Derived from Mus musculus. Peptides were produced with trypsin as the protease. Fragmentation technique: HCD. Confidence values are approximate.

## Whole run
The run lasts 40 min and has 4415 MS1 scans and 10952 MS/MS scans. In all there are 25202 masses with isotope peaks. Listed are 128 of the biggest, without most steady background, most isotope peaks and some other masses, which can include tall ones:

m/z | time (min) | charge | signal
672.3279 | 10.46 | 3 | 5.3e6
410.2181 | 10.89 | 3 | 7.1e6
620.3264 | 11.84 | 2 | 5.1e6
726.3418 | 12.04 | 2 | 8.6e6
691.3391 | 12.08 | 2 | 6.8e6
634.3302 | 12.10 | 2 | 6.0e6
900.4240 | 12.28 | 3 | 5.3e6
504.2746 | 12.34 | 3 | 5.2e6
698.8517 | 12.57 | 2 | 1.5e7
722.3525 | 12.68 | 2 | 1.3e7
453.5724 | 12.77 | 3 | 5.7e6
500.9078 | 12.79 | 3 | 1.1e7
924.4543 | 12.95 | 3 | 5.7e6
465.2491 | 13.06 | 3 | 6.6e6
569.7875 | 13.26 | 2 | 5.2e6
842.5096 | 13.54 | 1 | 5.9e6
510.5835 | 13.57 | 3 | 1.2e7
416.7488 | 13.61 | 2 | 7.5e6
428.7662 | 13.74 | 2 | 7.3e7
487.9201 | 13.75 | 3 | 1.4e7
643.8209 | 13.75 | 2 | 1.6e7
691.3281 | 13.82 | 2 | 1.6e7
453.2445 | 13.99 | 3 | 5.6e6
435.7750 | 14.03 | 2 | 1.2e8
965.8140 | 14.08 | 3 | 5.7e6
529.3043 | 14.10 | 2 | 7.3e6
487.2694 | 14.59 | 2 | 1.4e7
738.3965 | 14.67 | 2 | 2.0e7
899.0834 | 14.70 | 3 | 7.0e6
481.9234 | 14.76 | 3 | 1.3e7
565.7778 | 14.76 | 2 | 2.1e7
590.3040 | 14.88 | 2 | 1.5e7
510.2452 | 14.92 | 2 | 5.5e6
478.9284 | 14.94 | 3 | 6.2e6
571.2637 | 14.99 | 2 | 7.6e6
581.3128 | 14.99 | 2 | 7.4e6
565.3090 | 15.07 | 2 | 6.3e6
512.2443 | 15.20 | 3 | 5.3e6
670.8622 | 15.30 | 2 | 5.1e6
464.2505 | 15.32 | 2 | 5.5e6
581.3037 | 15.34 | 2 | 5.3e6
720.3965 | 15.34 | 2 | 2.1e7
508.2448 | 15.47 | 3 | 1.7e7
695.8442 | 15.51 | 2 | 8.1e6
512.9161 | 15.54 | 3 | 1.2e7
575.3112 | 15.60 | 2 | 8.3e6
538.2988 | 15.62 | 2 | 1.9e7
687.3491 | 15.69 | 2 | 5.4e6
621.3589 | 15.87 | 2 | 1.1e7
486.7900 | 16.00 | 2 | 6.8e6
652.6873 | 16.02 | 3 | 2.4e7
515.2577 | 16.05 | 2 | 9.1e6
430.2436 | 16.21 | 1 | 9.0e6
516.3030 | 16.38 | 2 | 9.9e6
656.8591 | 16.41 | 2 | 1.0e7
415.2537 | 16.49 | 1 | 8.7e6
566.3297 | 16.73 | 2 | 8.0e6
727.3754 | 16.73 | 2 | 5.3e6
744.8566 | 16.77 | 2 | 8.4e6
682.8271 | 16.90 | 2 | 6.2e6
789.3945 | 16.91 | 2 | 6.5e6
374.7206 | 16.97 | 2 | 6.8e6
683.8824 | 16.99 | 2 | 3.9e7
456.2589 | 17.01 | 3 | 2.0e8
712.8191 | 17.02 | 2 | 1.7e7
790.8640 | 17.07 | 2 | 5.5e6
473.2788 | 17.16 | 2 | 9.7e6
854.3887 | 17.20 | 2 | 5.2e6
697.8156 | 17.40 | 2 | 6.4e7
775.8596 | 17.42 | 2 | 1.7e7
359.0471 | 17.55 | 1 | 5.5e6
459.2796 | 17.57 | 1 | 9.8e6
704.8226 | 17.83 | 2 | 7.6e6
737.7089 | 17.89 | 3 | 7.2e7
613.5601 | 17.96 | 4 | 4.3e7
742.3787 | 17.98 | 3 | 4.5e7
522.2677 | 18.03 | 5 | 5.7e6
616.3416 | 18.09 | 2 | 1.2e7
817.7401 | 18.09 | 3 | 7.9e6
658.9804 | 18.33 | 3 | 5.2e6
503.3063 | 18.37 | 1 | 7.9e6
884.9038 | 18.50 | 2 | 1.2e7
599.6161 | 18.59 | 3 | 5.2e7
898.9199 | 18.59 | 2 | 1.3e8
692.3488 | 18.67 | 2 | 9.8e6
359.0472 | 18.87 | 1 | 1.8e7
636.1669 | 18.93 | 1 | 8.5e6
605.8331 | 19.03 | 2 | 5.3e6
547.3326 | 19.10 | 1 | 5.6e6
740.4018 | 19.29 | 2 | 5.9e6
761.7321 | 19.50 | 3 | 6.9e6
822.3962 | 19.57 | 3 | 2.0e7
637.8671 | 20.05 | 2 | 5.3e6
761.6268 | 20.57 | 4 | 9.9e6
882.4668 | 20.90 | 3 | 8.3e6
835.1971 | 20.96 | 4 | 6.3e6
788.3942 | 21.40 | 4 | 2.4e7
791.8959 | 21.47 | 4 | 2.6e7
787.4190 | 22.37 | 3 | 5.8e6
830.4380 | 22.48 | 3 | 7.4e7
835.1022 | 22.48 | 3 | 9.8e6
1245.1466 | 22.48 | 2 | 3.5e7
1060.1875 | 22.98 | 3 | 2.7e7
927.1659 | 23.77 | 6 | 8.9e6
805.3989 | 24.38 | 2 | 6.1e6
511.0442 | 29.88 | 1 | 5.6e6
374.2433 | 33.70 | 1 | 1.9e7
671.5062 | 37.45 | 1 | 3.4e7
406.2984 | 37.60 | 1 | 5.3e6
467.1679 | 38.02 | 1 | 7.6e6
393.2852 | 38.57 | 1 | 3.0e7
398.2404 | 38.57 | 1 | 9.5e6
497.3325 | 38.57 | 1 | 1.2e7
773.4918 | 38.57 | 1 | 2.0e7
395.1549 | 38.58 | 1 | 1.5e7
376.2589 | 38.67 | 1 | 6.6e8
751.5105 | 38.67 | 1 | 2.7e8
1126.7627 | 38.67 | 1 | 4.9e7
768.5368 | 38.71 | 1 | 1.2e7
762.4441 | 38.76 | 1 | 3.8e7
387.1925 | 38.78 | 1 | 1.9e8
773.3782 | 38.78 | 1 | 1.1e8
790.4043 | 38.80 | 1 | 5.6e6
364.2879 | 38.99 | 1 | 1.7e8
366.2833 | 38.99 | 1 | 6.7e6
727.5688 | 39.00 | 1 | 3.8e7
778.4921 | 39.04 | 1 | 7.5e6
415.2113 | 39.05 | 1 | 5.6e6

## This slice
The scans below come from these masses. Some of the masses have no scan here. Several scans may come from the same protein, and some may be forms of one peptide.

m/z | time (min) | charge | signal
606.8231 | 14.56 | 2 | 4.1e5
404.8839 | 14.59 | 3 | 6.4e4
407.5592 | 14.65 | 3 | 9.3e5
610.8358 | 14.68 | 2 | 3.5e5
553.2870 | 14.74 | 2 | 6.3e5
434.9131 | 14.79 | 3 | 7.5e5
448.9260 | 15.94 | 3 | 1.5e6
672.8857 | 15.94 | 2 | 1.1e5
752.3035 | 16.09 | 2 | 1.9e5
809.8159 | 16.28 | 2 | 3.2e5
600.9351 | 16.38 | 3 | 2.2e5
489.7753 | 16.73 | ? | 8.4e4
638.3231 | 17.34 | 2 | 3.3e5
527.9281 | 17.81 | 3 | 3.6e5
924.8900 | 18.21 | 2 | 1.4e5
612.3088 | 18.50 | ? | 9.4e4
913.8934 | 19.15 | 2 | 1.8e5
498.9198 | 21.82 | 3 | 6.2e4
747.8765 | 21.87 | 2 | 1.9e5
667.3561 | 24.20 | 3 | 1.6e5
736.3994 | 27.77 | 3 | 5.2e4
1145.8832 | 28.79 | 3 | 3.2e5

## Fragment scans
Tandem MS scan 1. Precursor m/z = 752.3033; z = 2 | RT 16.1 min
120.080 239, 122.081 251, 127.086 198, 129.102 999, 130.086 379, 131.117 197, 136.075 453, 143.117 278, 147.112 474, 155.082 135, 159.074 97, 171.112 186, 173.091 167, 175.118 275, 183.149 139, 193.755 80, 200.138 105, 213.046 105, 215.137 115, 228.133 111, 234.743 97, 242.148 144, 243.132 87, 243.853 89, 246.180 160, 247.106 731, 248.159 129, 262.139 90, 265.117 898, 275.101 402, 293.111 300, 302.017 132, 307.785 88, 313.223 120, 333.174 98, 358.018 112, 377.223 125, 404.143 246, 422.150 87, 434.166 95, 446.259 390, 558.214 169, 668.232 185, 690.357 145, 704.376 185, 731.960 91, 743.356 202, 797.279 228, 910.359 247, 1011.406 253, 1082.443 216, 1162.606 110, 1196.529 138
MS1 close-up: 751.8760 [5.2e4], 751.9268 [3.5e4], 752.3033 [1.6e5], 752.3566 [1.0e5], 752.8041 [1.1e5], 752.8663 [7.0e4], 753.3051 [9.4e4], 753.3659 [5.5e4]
Best match: EYEATLEECCAKD
How sure: confident
Other possibilities: none
Source protein: Albumin (ALB, P02769, Bos taurus), a common contaminant
Peak identities: 136.075 Y immonium | 262.139 y2 | 265.117 a2 | 275.101 b2-H2O | 293.111 b2 | 333.174 y3 | 404.143 b3-H2O | 422.150 b3 | 668.232 y6 | 797.279 y7 | 910.359 y8 | 1011.406 y9 | 1082.443 y10

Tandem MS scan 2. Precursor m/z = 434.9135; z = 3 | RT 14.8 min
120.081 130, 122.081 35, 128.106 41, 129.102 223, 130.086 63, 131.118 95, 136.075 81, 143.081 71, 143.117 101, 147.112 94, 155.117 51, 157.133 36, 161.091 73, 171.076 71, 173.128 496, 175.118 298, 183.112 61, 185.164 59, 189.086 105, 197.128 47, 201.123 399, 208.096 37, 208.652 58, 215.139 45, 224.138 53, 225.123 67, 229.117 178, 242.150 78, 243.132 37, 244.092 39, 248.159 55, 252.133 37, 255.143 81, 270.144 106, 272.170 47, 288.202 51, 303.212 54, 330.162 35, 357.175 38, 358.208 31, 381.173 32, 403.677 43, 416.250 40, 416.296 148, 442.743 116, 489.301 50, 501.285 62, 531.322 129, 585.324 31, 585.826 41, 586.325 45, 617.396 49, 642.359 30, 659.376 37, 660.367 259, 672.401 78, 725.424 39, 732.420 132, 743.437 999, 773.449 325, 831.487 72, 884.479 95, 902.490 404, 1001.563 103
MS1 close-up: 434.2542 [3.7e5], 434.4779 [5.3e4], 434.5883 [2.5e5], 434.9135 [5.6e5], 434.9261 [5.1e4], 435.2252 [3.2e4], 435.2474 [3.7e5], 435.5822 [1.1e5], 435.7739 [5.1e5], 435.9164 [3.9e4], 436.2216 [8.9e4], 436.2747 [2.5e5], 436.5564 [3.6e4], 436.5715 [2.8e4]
Best match: ISTVELEDLKR
How sure: confident
Other possibilities: none
Source protein: Asporin (Aspn, Q99MQ4)
Peak identities: 161.091 ST-CO internal | 171.076 ST-H2O internal | 173.128 a2 | 175.118 y1 | 183.112 b2-H2O | 189.086 ST internal | 201.123 b2 | 208.652 y3²⁺ | 215.139 EL-CO internal | 225.123 EL-H2O internal | 229.117 VE internal | 243.132 EL internal | 303.212 y2 | 330.162 TVE internal | 416.296 y3 | 442.743 y7-H2O²⁺ | 501.285 y8²⁺ | 531.322 y4 | 586.325 y10-H2O²⁺ | 642.359 y5-H2O | 660.367 y5 | 773.449 y6 | 884.479 y7-H2O | 902.490 y7 | 1001.563 y8

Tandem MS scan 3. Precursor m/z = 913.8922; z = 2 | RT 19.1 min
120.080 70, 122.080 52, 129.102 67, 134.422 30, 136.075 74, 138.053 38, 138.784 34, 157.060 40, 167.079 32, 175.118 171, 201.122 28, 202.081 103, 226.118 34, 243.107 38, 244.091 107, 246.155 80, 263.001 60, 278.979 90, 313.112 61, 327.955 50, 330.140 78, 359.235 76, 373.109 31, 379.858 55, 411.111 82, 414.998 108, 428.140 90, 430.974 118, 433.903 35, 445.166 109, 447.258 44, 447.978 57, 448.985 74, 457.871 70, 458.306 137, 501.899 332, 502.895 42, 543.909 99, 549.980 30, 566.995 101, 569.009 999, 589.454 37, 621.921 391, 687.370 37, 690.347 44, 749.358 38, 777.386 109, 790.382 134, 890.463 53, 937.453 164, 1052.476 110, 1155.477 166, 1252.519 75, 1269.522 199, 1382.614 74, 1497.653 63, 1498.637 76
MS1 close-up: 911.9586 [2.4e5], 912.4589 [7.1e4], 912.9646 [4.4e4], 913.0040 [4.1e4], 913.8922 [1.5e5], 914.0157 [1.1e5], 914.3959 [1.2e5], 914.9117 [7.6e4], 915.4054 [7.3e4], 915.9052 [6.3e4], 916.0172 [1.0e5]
Best match: SNQDLNCDFCNDVLAR
How sure: confident
Other possibilities: none
Source protein: Lysozyme g-like protein 1 (Lyg1, Q9D7Q0)
Peak identities: 120.080 F immonium | 175.118 y1 | 202.081 b2 | 246.155 y2 | 313.112 b3-NH3 | 330.140 b3 | 359.235 y3 | 428.140 b4-NH3 | 445.166 b4 | 458.306 y4 | 687.370 y6 | 790.382 y7 | 937.453 y8 | 1052.476 y9 | 1155.477 y10 | 1252.519 y11-NH3 | 1269.522 y11 | 1382.614 y12 | 1497.653 y13

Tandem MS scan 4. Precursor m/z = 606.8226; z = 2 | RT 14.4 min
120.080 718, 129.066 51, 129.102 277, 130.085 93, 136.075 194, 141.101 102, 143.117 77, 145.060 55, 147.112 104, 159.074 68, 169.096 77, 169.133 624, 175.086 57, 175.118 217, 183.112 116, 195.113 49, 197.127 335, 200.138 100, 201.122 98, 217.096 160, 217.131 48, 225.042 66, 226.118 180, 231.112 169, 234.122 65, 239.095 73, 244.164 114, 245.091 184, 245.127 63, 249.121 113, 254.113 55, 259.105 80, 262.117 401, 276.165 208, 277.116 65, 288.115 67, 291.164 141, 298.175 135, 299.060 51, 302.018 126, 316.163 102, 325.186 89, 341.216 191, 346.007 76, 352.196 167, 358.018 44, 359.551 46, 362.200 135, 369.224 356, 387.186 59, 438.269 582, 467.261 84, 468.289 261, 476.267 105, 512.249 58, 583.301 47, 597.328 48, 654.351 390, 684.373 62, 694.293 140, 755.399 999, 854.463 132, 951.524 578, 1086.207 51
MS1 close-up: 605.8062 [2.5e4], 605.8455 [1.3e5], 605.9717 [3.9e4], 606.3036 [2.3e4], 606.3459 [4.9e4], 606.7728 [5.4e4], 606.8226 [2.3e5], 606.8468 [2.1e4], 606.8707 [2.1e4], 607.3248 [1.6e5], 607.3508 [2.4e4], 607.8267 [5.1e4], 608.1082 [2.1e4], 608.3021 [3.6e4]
Best match: FNPVTGEVPPR
How sure: confident
Other possibilities: none
Source protein: Hemopexin (Hpx, Q91X72)
Peak identities: 120.080 F immonium | 159.074 TG internal | 169.133 PV-CO internal | 175.118 y1 | 183.112 VT-H2O internal | 195.113 PP internal | 197.127 PV internal | 201.122 VT internal | 234.122 a2 | 245.091 b2-NH3 | 262.117 b2 | 288.115 TGE internal | 298.175 PVT internal | 352.196 y3-NH3 | 369.224 y3 | 387.186 VTGE internal | 467.261 y9-H2O²⁺ | 468.289 y4 | 476.267 y9²⁺ | 583.301 PVTGEV internal | 597.328 y5 | 654.351 y6 | 755.399 y7 | 854.463 y8 | 951.524 y9

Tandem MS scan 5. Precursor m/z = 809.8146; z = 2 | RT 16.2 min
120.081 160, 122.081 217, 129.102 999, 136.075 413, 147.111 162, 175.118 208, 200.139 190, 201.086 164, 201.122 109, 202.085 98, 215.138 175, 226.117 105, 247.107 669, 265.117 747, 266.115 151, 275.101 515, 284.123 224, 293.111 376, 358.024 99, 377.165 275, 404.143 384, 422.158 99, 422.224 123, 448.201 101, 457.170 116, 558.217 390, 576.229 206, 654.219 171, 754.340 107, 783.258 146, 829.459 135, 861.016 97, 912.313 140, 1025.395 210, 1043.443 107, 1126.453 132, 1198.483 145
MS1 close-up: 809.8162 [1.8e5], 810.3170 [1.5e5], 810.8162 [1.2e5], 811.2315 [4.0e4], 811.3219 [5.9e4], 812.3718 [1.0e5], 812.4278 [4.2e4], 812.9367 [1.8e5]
Relative to scan 1, the neutral mass is about 115.02 Da heavier. Recurring here: that scan's b2 and b3. Moved by the same mass: that scan's y2 to 377.165 (y3 here), y3 to 448.201 (y4 here), y6 to 783.258 (y7 here), y7 to 912.313 (y8 here), y8 to 1025.395 (y9 here).
Best match: EYEATLEECCAKDD
How sure: confident
Other possibilities: none
Source protein: Albumin (ALB, P02769, Bos taurus), a common contaminant
Peak identities: 136.075 Y immonium | 200.139 AK internal | 201.086 EA internal | 215.138 TL internal | 265.117 a2 | 275.101 b2-H2O | 293.111 b2 | 377.165 y3 | 404.143 b3-H2O | 422.158 b3 | 448.201 y4 | 576.229 b5-H2O | 654.219 y6 | 783.258 y7 | 912.313 y8 | 1025.395 y9 | 1126.453 y10

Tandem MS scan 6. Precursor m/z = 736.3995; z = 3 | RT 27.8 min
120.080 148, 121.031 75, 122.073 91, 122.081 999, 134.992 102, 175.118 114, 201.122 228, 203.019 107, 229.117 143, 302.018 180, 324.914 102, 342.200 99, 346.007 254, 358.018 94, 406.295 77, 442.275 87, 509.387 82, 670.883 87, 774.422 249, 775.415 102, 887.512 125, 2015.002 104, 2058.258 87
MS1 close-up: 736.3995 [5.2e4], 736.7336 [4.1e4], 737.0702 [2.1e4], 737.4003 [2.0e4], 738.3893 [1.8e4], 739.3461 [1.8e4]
Best match: DILFLFDGSVNVLGQFPAVR
How sure: fairly confident
Other possibilities: none
Source protein: Collagen alpha-3(VI) chain (Col6a3, E9PWQ3)
Peak identities: 120.080 F immonium | 175.118 y1 | 201.122 a2 | 229.117 b2 | 342.200 b3 | 442.275 y4 | 774.422 y7 | 887.512 y8

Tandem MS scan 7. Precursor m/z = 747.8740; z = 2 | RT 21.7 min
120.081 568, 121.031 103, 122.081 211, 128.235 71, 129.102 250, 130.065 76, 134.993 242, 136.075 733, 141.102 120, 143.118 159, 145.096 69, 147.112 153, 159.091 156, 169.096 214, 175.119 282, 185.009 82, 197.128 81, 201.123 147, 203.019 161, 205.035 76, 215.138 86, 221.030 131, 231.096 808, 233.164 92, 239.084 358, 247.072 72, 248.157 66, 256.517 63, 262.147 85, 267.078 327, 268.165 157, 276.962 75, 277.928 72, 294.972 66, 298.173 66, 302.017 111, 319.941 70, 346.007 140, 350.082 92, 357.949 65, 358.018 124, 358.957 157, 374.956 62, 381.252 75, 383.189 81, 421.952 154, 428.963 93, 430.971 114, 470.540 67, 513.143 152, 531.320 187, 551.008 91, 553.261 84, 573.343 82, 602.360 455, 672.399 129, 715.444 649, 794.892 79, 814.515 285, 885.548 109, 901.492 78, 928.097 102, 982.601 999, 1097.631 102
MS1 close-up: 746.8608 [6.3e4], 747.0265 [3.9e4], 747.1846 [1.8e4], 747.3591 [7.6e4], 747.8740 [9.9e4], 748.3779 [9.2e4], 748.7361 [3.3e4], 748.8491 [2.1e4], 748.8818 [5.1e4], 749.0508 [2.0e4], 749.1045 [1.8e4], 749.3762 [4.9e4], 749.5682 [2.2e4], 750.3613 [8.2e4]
Best match: YCMDPAVIAGVLSR
How sure: confident
Other possibilities: none
Source protein: Lysozyme g-like protein 1 (Lyg1, Q9D7Q0)
Peak identities: 136.075 Y immonium | 141.102 PA-CO internal | 169.096 PA internal | 175.119 y1 | 201.123 LS internal | 239.084 a2 | 247.072 MD internal | 262.147 y2 | 267.078 b2 | 268.165 PAV internal | 350.082 CMD internal | 381.252 PAVI internal | 383.189 DPAV internal | 513.143 b4 | 531.320 y5 | 602.360 y6 | 715.444 y7 | 814.515 y8 | 885.548 y9 | 982.601 y10 | 1097.631 y11

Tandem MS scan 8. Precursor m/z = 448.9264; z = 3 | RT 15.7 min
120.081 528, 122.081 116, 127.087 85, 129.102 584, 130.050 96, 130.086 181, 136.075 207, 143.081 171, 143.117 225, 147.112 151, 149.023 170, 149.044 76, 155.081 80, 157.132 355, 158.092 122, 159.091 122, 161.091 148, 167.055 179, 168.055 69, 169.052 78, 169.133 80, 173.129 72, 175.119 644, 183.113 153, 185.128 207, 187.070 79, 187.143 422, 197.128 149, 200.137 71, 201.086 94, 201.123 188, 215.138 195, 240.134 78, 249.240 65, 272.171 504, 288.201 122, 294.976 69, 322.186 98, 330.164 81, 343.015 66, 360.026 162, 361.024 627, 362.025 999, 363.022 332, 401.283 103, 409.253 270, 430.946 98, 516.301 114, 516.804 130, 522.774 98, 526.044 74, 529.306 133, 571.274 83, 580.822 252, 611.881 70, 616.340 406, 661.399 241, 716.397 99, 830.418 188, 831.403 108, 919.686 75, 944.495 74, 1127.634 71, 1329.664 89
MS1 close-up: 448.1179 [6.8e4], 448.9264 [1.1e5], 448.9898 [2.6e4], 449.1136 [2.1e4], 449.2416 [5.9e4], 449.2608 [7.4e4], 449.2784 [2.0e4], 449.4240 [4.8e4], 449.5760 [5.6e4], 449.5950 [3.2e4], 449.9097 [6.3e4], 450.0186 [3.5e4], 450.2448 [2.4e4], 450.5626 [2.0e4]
Best match: LAEVDRPYLLR
How sure: confident
Other possibilities: none
Source protein: Lysozyme g-like protein 1 (Lyg1, Q9D7Q0)
Peak identities: 136.075 Y immonium | 157.132 a2 | 158.092 y1-NH3 | 175.119 y1 | 185.128 b2 | 288.201 y2 | 401.283 y3 | 409.253 y6²⁺ | 516.301 y8²⁺ | 516.804 y8²⁺ isotope | 580.822 y9²⁺ | 616.340 y10²⁺ | 661.399 y5

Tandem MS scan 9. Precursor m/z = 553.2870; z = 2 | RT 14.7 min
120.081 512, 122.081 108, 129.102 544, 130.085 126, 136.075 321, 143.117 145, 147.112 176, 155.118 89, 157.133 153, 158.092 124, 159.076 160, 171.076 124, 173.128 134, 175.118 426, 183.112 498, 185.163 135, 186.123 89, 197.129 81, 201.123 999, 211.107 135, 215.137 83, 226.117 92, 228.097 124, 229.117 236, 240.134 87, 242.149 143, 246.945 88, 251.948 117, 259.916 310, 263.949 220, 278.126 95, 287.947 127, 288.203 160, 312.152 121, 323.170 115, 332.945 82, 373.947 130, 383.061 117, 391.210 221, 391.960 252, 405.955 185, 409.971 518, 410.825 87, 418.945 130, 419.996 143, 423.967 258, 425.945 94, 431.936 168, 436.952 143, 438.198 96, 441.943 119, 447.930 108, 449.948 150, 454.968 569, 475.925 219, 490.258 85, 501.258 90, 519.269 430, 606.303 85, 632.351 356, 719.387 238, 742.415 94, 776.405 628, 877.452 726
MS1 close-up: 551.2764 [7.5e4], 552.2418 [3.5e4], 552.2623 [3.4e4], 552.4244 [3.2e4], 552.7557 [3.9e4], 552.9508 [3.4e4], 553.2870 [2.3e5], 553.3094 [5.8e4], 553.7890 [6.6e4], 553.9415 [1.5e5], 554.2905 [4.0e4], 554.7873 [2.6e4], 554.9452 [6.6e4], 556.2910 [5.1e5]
Best match: EVTGSIQLCR
How sure: confident
Other possibilities: none
Source protein: Sarcoplasmic/endoplasmic reticulum calcium ATPase 1 (Atp2a1, Q8R429)
Peak identities: 158.092 y1-NH3 | 175.118 y1 | 201.123 a2 | 211.107 b2-H2O | 229.117 b2 | 278.126 y2 | 312.152 b3-H2O | 391.210 y3 | 501.258 y4-H2O | 519.269 y4 | 632.351 y5 | 719.387 y6 | 776.405 y7 | 877.452 y8

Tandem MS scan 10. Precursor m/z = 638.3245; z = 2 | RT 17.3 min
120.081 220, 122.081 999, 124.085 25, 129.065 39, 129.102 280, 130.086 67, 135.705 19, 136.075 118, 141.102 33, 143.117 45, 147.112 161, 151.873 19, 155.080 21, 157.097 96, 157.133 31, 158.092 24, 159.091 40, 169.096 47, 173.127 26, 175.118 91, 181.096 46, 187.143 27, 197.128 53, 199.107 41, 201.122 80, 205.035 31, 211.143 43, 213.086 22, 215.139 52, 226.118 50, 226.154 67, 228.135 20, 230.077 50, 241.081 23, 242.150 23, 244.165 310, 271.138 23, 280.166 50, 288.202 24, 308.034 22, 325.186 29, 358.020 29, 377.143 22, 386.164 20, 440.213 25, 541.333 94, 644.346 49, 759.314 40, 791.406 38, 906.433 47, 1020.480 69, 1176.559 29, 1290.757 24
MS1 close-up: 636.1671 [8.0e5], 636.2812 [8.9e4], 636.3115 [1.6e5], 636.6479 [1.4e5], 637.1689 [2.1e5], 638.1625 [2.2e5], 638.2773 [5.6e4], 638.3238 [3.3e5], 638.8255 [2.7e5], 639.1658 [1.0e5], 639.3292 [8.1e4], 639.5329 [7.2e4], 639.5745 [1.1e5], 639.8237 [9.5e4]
Best match: VGVNDFCPTVPK
How sure: confident
Other possibilities: none
Source protein: Asporin (Aspn, Q99MQ4)
Peak identities: 120.081 F immonium | 129.102 a2 | 130.086 y1-NH3 | 147.112 y1 | 157.097 b2 | 226.154 y2-H2O | 244.165 y2 | 271.138 GVN internal | 377.143 NDF internal | 386.164 GVND internal | 541.333 y5 | 644.346 y6 | 791.406 y7 | 906.433 y8 | 1020.480 y9 | 1176.559 y11

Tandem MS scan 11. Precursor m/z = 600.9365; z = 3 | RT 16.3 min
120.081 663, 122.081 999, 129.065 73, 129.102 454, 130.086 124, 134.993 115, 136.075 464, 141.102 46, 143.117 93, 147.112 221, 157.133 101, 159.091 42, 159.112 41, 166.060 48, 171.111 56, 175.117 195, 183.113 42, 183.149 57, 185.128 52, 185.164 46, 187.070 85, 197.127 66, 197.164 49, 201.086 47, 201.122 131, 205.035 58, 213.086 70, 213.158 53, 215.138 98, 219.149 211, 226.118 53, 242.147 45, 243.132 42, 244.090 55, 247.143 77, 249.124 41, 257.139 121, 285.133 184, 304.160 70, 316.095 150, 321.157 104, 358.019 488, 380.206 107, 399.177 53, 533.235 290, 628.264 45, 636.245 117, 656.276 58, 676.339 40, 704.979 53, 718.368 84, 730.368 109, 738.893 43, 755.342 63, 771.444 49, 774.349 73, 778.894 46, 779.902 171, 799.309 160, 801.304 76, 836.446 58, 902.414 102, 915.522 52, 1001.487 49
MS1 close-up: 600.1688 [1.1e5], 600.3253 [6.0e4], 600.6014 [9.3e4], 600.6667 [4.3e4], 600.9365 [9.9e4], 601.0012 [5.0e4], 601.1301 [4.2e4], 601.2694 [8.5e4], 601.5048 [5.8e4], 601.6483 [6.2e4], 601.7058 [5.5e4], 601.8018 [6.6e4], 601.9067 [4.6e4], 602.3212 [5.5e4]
Best match: FVFHNEQVYCPDCAK at M+1
How sure: confident
Other possibilities: none
Source protein: Four and a half LIM domains protein 1 (Fhl1, P97447)
Peak identities: 120.081 F immonium | 129.102 y1-H2O | 130.086 y1-NH3 | 136.075 Y immonium | 147.112 y1 | 201.122 y2-NH3 | 219.149 a2 | 247.143 b2 | 316.095 CPD internal | 321.157 y3 | 399.177 FHN internal | 533.235 y5 | 636.245 y6 | 774.349 b6 | 799.309 y7 | 902.414 b7 | 1001.487 b8

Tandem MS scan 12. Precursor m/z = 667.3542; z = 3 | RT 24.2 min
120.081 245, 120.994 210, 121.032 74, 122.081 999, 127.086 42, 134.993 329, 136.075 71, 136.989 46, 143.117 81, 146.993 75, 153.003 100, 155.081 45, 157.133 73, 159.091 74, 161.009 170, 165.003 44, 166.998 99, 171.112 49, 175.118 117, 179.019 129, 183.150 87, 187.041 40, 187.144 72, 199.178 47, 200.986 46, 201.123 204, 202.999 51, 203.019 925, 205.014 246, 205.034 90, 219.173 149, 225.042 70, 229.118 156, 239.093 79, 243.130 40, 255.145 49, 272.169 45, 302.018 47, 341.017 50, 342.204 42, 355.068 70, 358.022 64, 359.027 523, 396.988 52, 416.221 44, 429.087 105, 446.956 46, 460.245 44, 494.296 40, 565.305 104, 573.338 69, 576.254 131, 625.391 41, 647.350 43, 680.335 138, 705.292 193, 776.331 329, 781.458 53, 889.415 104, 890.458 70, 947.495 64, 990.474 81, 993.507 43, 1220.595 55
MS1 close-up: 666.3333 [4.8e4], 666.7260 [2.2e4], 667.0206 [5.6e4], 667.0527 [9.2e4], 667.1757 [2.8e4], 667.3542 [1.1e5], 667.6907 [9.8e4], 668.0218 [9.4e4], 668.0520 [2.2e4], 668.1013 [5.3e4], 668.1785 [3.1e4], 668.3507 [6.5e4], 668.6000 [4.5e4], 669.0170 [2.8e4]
Best match: EVLLGIVGDLTIAESNCPR at M+1
How sure: confident
Other possibilities: none
Source protein: Collagen alpha-3(VI) chain (Col6a3, E9PWQ3)
Peak identities: 175.118 y1 | 201.123 a2 | 229.118 b2 | 255.145 y2-NH3 | 272.169 y2 | 342.204 b3 | 494.296 b5-H2O | 576.254 y5 | 625.391 b6 | 705.292 y6 | 776.331 y7 | 889.415 y8 | 990.474 y9

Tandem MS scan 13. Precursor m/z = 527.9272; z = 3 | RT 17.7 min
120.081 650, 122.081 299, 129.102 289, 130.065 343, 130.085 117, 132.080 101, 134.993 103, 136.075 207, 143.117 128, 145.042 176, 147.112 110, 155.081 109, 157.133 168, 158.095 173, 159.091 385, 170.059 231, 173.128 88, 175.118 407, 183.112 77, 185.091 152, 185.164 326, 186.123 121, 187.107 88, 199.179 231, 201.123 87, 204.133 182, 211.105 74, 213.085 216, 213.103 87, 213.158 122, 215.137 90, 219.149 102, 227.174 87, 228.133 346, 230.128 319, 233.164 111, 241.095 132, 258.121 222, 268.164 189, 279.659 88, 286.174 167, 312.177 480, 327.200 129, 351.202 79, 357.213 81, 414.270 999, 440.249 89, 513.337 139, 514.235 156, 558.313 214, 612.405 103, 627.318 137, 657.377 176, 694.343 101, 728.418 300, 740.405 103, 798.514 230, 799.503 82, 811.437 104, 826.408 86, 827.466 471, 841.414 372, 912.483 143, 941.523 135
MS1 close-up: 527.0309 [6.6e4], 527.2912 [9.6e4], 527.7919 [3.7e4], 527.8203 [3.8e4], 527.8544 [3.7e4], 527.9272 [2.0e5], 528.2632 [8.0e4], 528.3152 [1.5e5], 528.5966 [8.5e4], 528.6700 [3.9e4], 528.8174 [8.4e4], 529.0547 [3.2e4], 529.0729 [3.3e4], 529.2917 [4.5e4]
Best match: CSPDPGLTALLSDHR
How sure: fairly confident
Other possibilities: none
Source protein: Hemopexin (Hpx, Q91X72)
Peak identities: 175.118 y1 | 312.177 y2 | 514.235 y4 | 627.318 y5 | 740.405 y6 | 811.437 y7 | 912.483 y8

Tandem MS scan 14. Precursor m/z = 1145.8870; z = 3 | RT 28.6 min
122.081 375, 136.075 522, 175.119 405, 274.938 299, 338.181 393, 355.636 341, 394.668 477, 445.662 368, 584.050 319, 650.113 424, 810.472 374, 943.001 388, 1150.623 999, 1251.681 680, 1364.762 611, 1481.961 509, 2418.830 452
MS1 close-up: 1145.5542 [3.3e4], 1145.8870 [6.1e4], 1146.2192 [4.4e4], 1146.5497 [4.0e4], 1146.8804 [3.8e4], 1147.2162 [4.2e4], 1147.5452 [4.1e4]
Best match: SQSFVGEFSDLYM(ox)WDYVLTPQDILFVYR at M+1
How sure: tentative
Other possibilities: none
Source protein: Serum amyloid P-component (Apcs, P12246), if the peptide is right
Peak identities: 136.075 Y immonium | 175.119 y1 | 338.181 y2 | 810.472 y6 | 1150.623 y9 | 1251.681 y10 | 1364.762 y11

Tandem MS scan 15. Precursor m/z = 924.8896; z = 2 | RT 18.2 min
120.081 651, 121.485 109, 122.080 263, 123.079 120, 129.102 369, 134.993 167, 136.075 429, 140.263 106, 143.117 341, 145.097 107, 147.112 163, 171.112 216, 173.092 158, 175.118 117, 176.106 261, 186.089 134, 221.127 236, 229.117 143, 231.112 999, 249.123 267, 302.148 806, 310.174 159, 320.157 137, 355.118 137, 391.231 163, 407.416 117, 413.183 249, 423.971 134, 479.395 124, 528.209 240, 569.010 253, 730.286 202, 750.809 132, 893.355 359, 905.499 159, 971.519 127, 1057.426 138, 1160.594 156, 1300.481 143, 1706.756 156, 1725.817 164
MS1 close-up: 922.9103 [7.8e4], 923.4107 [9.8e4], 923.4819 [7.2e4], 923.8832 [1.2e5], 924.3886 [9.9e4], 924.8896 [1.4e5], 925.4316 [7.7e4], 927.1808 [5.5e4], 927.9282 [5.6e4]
Best match: FTAVEDQYYCVDCYK at M+2
How sure: fairly confident
Other possibilities: FTAVEDQ(deam)YYCVDCYK at M+1 (doubtful)
The extra dalton could be deamidation or an isotope peak.
Source protein: Four and a half LIM domains protein 1 (Fhl1, P97447)
Peak identities for the leading candidate: 120.081 F immonium | 129.102 y1-H2O | 136.075 Y immonium | 143.117 AV-CO internal | 145.097 TA-CO internal | 147.112 y1 | 171.112 AV internal | 173.092 TA internal | 221.127 a2 | 229.117 VE internal | 231.112 b2-H2O | 249.123 b2 | 302.148 b3-H2O | 310.174 y2 | 320.157 b3 | 413.183 y3 | 528.209 y4 | 730.286 y6 | 893.355 y7

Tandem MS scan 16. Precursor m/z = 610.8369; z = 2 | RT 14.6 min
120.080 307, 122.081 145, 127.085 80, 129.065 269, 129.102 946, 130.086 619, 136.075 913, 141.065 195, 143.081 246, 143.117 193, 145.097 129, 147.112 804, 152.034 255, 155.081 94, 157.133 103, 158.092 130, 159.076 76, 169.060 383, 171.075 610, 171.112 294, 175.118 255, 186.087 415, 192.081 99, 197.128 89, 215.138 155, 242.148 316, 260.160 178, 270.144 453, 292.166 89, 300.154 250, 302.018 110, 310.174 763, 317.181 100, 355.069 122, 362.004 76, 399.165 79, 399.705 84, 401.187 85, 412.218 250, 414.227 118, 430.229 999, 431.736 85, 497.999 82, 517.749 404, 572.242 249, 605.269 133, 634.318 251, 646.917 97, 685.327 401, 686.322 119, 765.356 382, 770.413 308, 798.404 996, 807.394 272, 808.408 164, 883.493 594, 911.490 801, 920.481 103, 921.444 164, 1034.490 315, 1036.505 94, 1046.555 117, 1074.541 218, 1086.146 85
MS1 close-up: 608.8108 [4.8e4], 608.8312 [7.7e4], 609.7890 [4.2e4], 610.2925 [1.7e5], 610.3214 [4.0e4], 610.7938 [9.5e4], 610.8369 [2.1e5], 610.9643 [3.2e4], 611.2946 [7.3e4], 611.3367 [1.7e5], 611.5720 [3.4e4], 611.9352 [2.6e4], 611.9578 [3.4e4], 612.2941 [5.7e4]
Best match: GRDNELLIYK
How sure: confident
Other possibilities: none
Source protein: Serum amyloid P-component (Apcs, P12246)
Peak identities: 129.102 y1-H2O | 130.086 y1-NH3 | 136.075 Y immonium | 147.112 y1 | 292.166 y2-H2O | 310.174 y2 | 399.705 b7²⁺ | 572.242 b5 | 685.327 b6 | 770.413 a7 | 798.404 b7 | 883.493 a8 | 911.490 b8 | 1046.555 a9 | 1074.541 b9

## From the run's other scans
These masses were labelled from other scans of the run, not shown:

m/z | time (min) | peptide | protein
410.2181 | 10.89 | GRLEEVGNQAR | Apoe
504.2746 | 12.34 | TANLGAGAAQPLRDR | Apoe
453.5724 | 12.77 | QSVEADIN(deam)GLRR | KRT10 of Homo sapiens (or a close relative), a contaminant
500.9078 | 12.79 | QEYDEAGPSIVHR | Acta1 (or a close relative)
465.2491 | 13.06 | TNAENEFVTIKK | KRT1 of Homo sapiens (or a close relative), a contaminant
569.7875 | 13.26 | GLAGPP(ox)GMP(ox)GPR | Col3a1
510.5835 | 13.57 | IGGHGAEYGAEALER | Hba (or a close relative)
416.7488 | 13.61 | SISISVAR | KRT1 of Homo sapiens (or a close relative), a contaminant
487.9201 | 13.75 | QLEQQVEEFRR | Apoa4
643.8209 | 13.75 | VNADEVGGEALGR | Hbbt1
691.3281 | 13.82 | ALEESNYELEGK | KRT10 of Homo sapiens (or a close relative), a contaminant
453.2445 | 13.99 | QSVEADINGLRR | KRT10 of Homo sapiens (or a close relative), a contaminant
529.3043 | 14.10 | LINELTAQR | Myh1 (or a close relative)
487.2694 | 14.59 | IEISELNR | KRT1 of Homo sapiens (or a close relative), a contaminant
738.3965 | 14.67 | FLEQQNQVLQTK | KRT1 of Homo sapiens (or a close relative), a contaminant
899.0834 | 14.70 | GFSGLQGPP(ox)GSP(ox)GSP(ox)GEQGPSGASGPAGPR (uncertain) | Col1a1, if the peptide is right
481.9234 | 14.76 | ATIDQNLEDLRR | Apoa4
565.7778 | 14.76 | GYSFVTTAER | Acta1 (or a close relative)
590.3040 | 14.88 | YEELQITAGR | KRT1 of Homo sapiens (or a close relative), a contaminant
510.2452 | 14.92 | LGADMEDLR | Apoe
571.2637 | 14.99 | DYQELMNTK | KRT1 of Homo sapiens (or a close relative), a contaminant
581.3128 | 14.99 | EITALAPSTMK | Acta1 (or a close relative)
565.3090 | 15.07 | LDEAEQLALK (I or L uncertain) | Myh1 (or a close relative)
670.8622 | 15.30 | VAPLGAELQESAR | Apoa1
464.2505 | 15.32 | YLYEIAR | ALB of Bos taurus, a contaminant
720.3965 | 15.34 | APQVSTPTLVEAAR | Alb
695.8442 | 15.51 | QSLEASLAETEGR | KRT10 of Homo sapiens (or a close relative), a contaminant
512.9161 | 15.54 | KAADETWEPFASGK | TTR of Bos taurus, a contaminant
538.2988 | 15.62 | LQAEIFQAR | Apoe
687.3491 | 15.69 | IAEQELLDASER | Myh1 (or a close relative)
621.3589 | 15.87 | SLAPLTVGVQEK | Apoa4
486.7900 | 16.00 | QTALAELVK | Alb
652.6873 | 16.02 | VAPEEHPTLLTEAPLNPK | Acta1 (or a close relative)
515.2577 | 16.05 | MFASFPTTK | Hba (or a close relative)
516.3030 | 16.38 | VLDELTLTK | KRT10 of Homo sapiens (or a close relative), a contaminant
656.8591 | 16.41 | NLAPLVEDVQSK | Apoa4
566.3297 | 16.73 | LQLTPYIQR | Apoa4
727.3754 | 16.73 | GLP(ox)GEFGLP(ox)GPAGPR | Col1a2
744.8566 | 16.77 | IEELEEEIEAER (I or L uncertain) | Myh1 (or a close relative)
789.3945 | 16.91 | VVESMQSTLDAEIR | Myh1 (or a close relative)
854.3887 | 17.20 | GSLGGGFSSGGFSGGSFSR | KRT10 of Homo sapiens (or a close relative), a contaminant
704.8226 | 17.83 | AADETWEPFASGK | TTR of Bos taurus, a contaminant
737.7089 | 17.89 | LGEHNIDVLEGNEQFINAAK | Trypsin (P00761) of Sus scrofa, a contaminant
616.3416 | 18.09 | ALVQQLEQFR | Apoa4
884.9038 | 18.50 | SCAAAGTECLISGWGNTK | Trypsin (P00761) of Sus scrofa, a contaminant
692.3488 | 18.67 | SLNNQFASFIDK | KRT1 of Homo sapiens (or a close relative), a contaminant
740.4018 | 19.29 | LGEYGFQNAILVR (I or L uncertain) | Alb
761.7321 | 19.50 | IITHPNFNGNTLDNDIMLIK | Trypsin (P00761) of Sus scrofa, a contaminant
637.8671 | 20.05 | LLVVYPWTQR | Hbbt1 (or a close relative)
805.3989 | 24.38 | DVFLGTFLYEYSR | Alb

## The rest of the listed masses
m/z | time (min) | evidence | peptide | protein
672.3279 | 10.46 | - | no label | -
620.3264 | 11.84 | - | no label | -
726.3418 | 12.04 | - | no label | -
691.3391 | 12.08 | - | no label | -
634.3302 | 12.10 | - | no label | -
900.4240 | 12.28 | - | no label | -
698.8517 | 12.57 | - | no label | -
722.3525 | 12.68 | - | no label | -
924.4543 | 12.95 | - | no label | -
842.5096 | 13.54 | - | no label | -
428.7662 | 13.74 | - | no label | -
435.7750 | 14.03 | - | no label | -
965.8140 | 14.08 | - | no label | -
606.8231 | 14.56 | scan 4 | FNPVTGEVPPR | Hpx
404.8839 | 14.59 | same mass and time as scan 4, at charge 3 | FNPVTGEVPPR | Hpx
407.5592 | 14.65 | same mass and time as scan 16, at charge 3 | GRDNELLIYK | Apcs
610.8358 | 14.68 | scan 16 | GRDNELLIYK | Apcs
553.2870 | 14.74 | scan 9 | EVTGSIQLCR | Atp2a1
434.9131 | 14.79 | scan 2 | ISTVELEDLKR | Aspn
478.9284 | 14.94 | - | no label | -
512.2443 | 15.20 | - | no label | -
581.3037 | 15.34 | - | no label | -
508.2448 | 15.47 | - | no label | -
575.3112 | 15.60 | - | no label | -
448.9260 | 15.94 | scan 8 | LAEVDRPYLLR | Lyg1
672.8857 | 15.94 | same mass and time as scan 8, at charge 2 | LAEVDRPYLLR | Lyg1
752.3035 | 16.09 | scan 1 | EYEATLEECCAKD | ALB of Bos taurus, a contaminant
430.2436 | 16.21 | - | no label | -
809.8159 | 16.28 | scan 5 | EYEATLEECCAKDD | ALB of Bos taurus, a contaminant
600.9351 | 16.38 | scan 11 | FVFHNEQVYCPDCAK at M+1 | Fhl1
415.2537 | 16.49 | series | probably an ethoxylated polymer, one of a series with steps of C2H4O | -
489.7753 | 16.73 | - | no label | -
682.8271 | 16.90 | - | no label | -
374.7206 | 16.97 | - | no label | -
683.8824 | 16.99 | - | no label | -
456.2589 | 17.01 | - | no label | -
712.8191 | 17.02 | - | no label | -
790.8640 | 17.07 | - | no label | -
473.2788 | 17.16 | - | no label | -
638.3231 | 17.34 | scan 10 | VGVNDFCPTVPK | Aspn
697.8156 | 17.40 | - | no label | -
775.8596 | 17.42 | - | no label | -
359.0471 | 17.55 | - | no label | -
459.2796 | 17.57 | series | probably an ethoxylated polymer, one of a series with steps of C2H4O | -
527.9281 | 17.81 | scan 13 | CSPDPGLTALLSDHR | Hpx
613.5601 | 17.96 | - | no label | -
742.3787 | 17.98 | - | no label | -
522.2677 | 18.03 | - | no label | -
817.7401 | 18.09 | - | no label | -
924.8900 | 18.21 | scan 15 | FTAVEDQYYCVDCYK at M+2 | Fhl1
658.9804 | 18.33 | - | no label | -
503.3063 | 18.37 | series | probably an ethoxylated polymer, one of a series with steps of C2H4O | -
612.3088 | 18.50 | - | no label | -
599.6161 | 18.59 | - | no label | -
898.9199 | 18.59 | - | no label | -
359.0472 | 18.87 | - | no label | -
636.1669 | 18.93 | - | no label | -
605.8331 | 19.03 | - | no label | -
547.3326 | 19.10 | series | probably an ethoxylated polymer, one of a series with steps of C2H4O | -
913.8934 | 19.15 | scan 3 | SNQDLNCDFCNDVLAR | Lyg1
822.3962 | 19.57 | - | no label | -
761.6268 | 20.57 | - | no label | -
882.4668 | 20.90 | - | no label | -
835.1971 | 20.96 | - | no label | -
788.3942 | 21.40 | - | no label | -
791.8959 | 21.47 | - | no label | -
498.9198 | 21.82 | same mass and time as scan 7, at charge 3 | YCMDPAVIAGVLSR | Lyg1
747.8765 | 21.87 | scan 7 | YCMDPAVIAGVLSR | Lyg1
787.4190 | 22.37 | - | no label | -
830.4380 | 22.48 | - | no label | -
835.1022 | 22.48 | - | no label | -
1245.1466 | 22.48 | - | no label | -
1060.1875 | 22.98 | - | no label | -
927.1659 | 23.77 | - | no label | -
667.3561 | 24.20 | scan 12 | EVLLGIVGDLTIAESNCPR at M+1 | Col6a3
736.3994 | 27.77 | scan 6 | DILFLFDGSVNVLGQFPAVR | Col6a3
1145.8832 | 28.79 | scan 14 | SQSFVGEFSDLYM(ox)WDYVLTPQDILFVYR at M+1 (uncertain) | Apcs, if the peptide is right
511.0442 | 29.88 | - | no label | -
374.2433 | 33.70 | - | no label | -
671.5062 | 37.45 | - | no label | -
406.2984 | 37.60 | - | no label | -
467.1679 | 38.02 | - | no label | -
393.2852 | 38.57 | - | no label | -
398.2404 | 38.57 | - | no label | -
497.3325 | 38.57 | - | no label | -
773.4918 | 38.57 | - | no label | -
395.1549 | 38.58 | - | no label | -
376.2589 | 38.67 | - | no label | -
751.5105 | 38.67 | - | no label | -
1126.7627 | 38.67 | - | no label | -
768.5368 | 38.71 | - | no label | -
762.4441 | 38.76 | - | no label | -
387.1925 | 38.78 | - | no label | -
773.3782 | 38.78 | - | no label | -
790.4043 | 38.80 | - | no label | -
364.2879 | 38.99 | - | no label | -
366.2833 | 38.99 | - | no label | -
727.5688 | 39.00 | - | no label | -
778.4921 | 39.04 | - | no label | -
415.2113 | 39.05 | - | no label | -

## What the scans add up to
- Scans 1 and 5: 2 peptides of Albumin (ALB, P02769, Bos taurus), a common contaminant. These scans cover residues 375-388 of its 607 residues.
- Scans 2 and 10: 2 peptides of Asporin (Aspn, Q99MQ4). These scans cover residues 246-256 and 320-331 of its 373 residues.
- Scans 3, 7 and 8: 3 peptides of Lysozyme g-like protein 1 (Lyg1, Q9D7Q0). These scans cover residues 57-67, 79-92 and 173-188 of its 197 residues.
- Scans 4 and 13: 2 peptides of Hemopexin (Hpx, Q91X72). These scans cover residues 208-218 and 255-269 of its 460 residues.
- Scans 6 and 12: 2 peptides of Collagen alpha-3(VI) chain (Col6a3, E9PWQ3). These scans cover residues 836-855 and 2420-2438 of its 3284 residues.
- Scans 11 and 15: 2 peptides of Four and a half LIM domains protein 1 (Fhl1, P97447). These scans cover residues 200-214 and 264-278 of its 280 residues.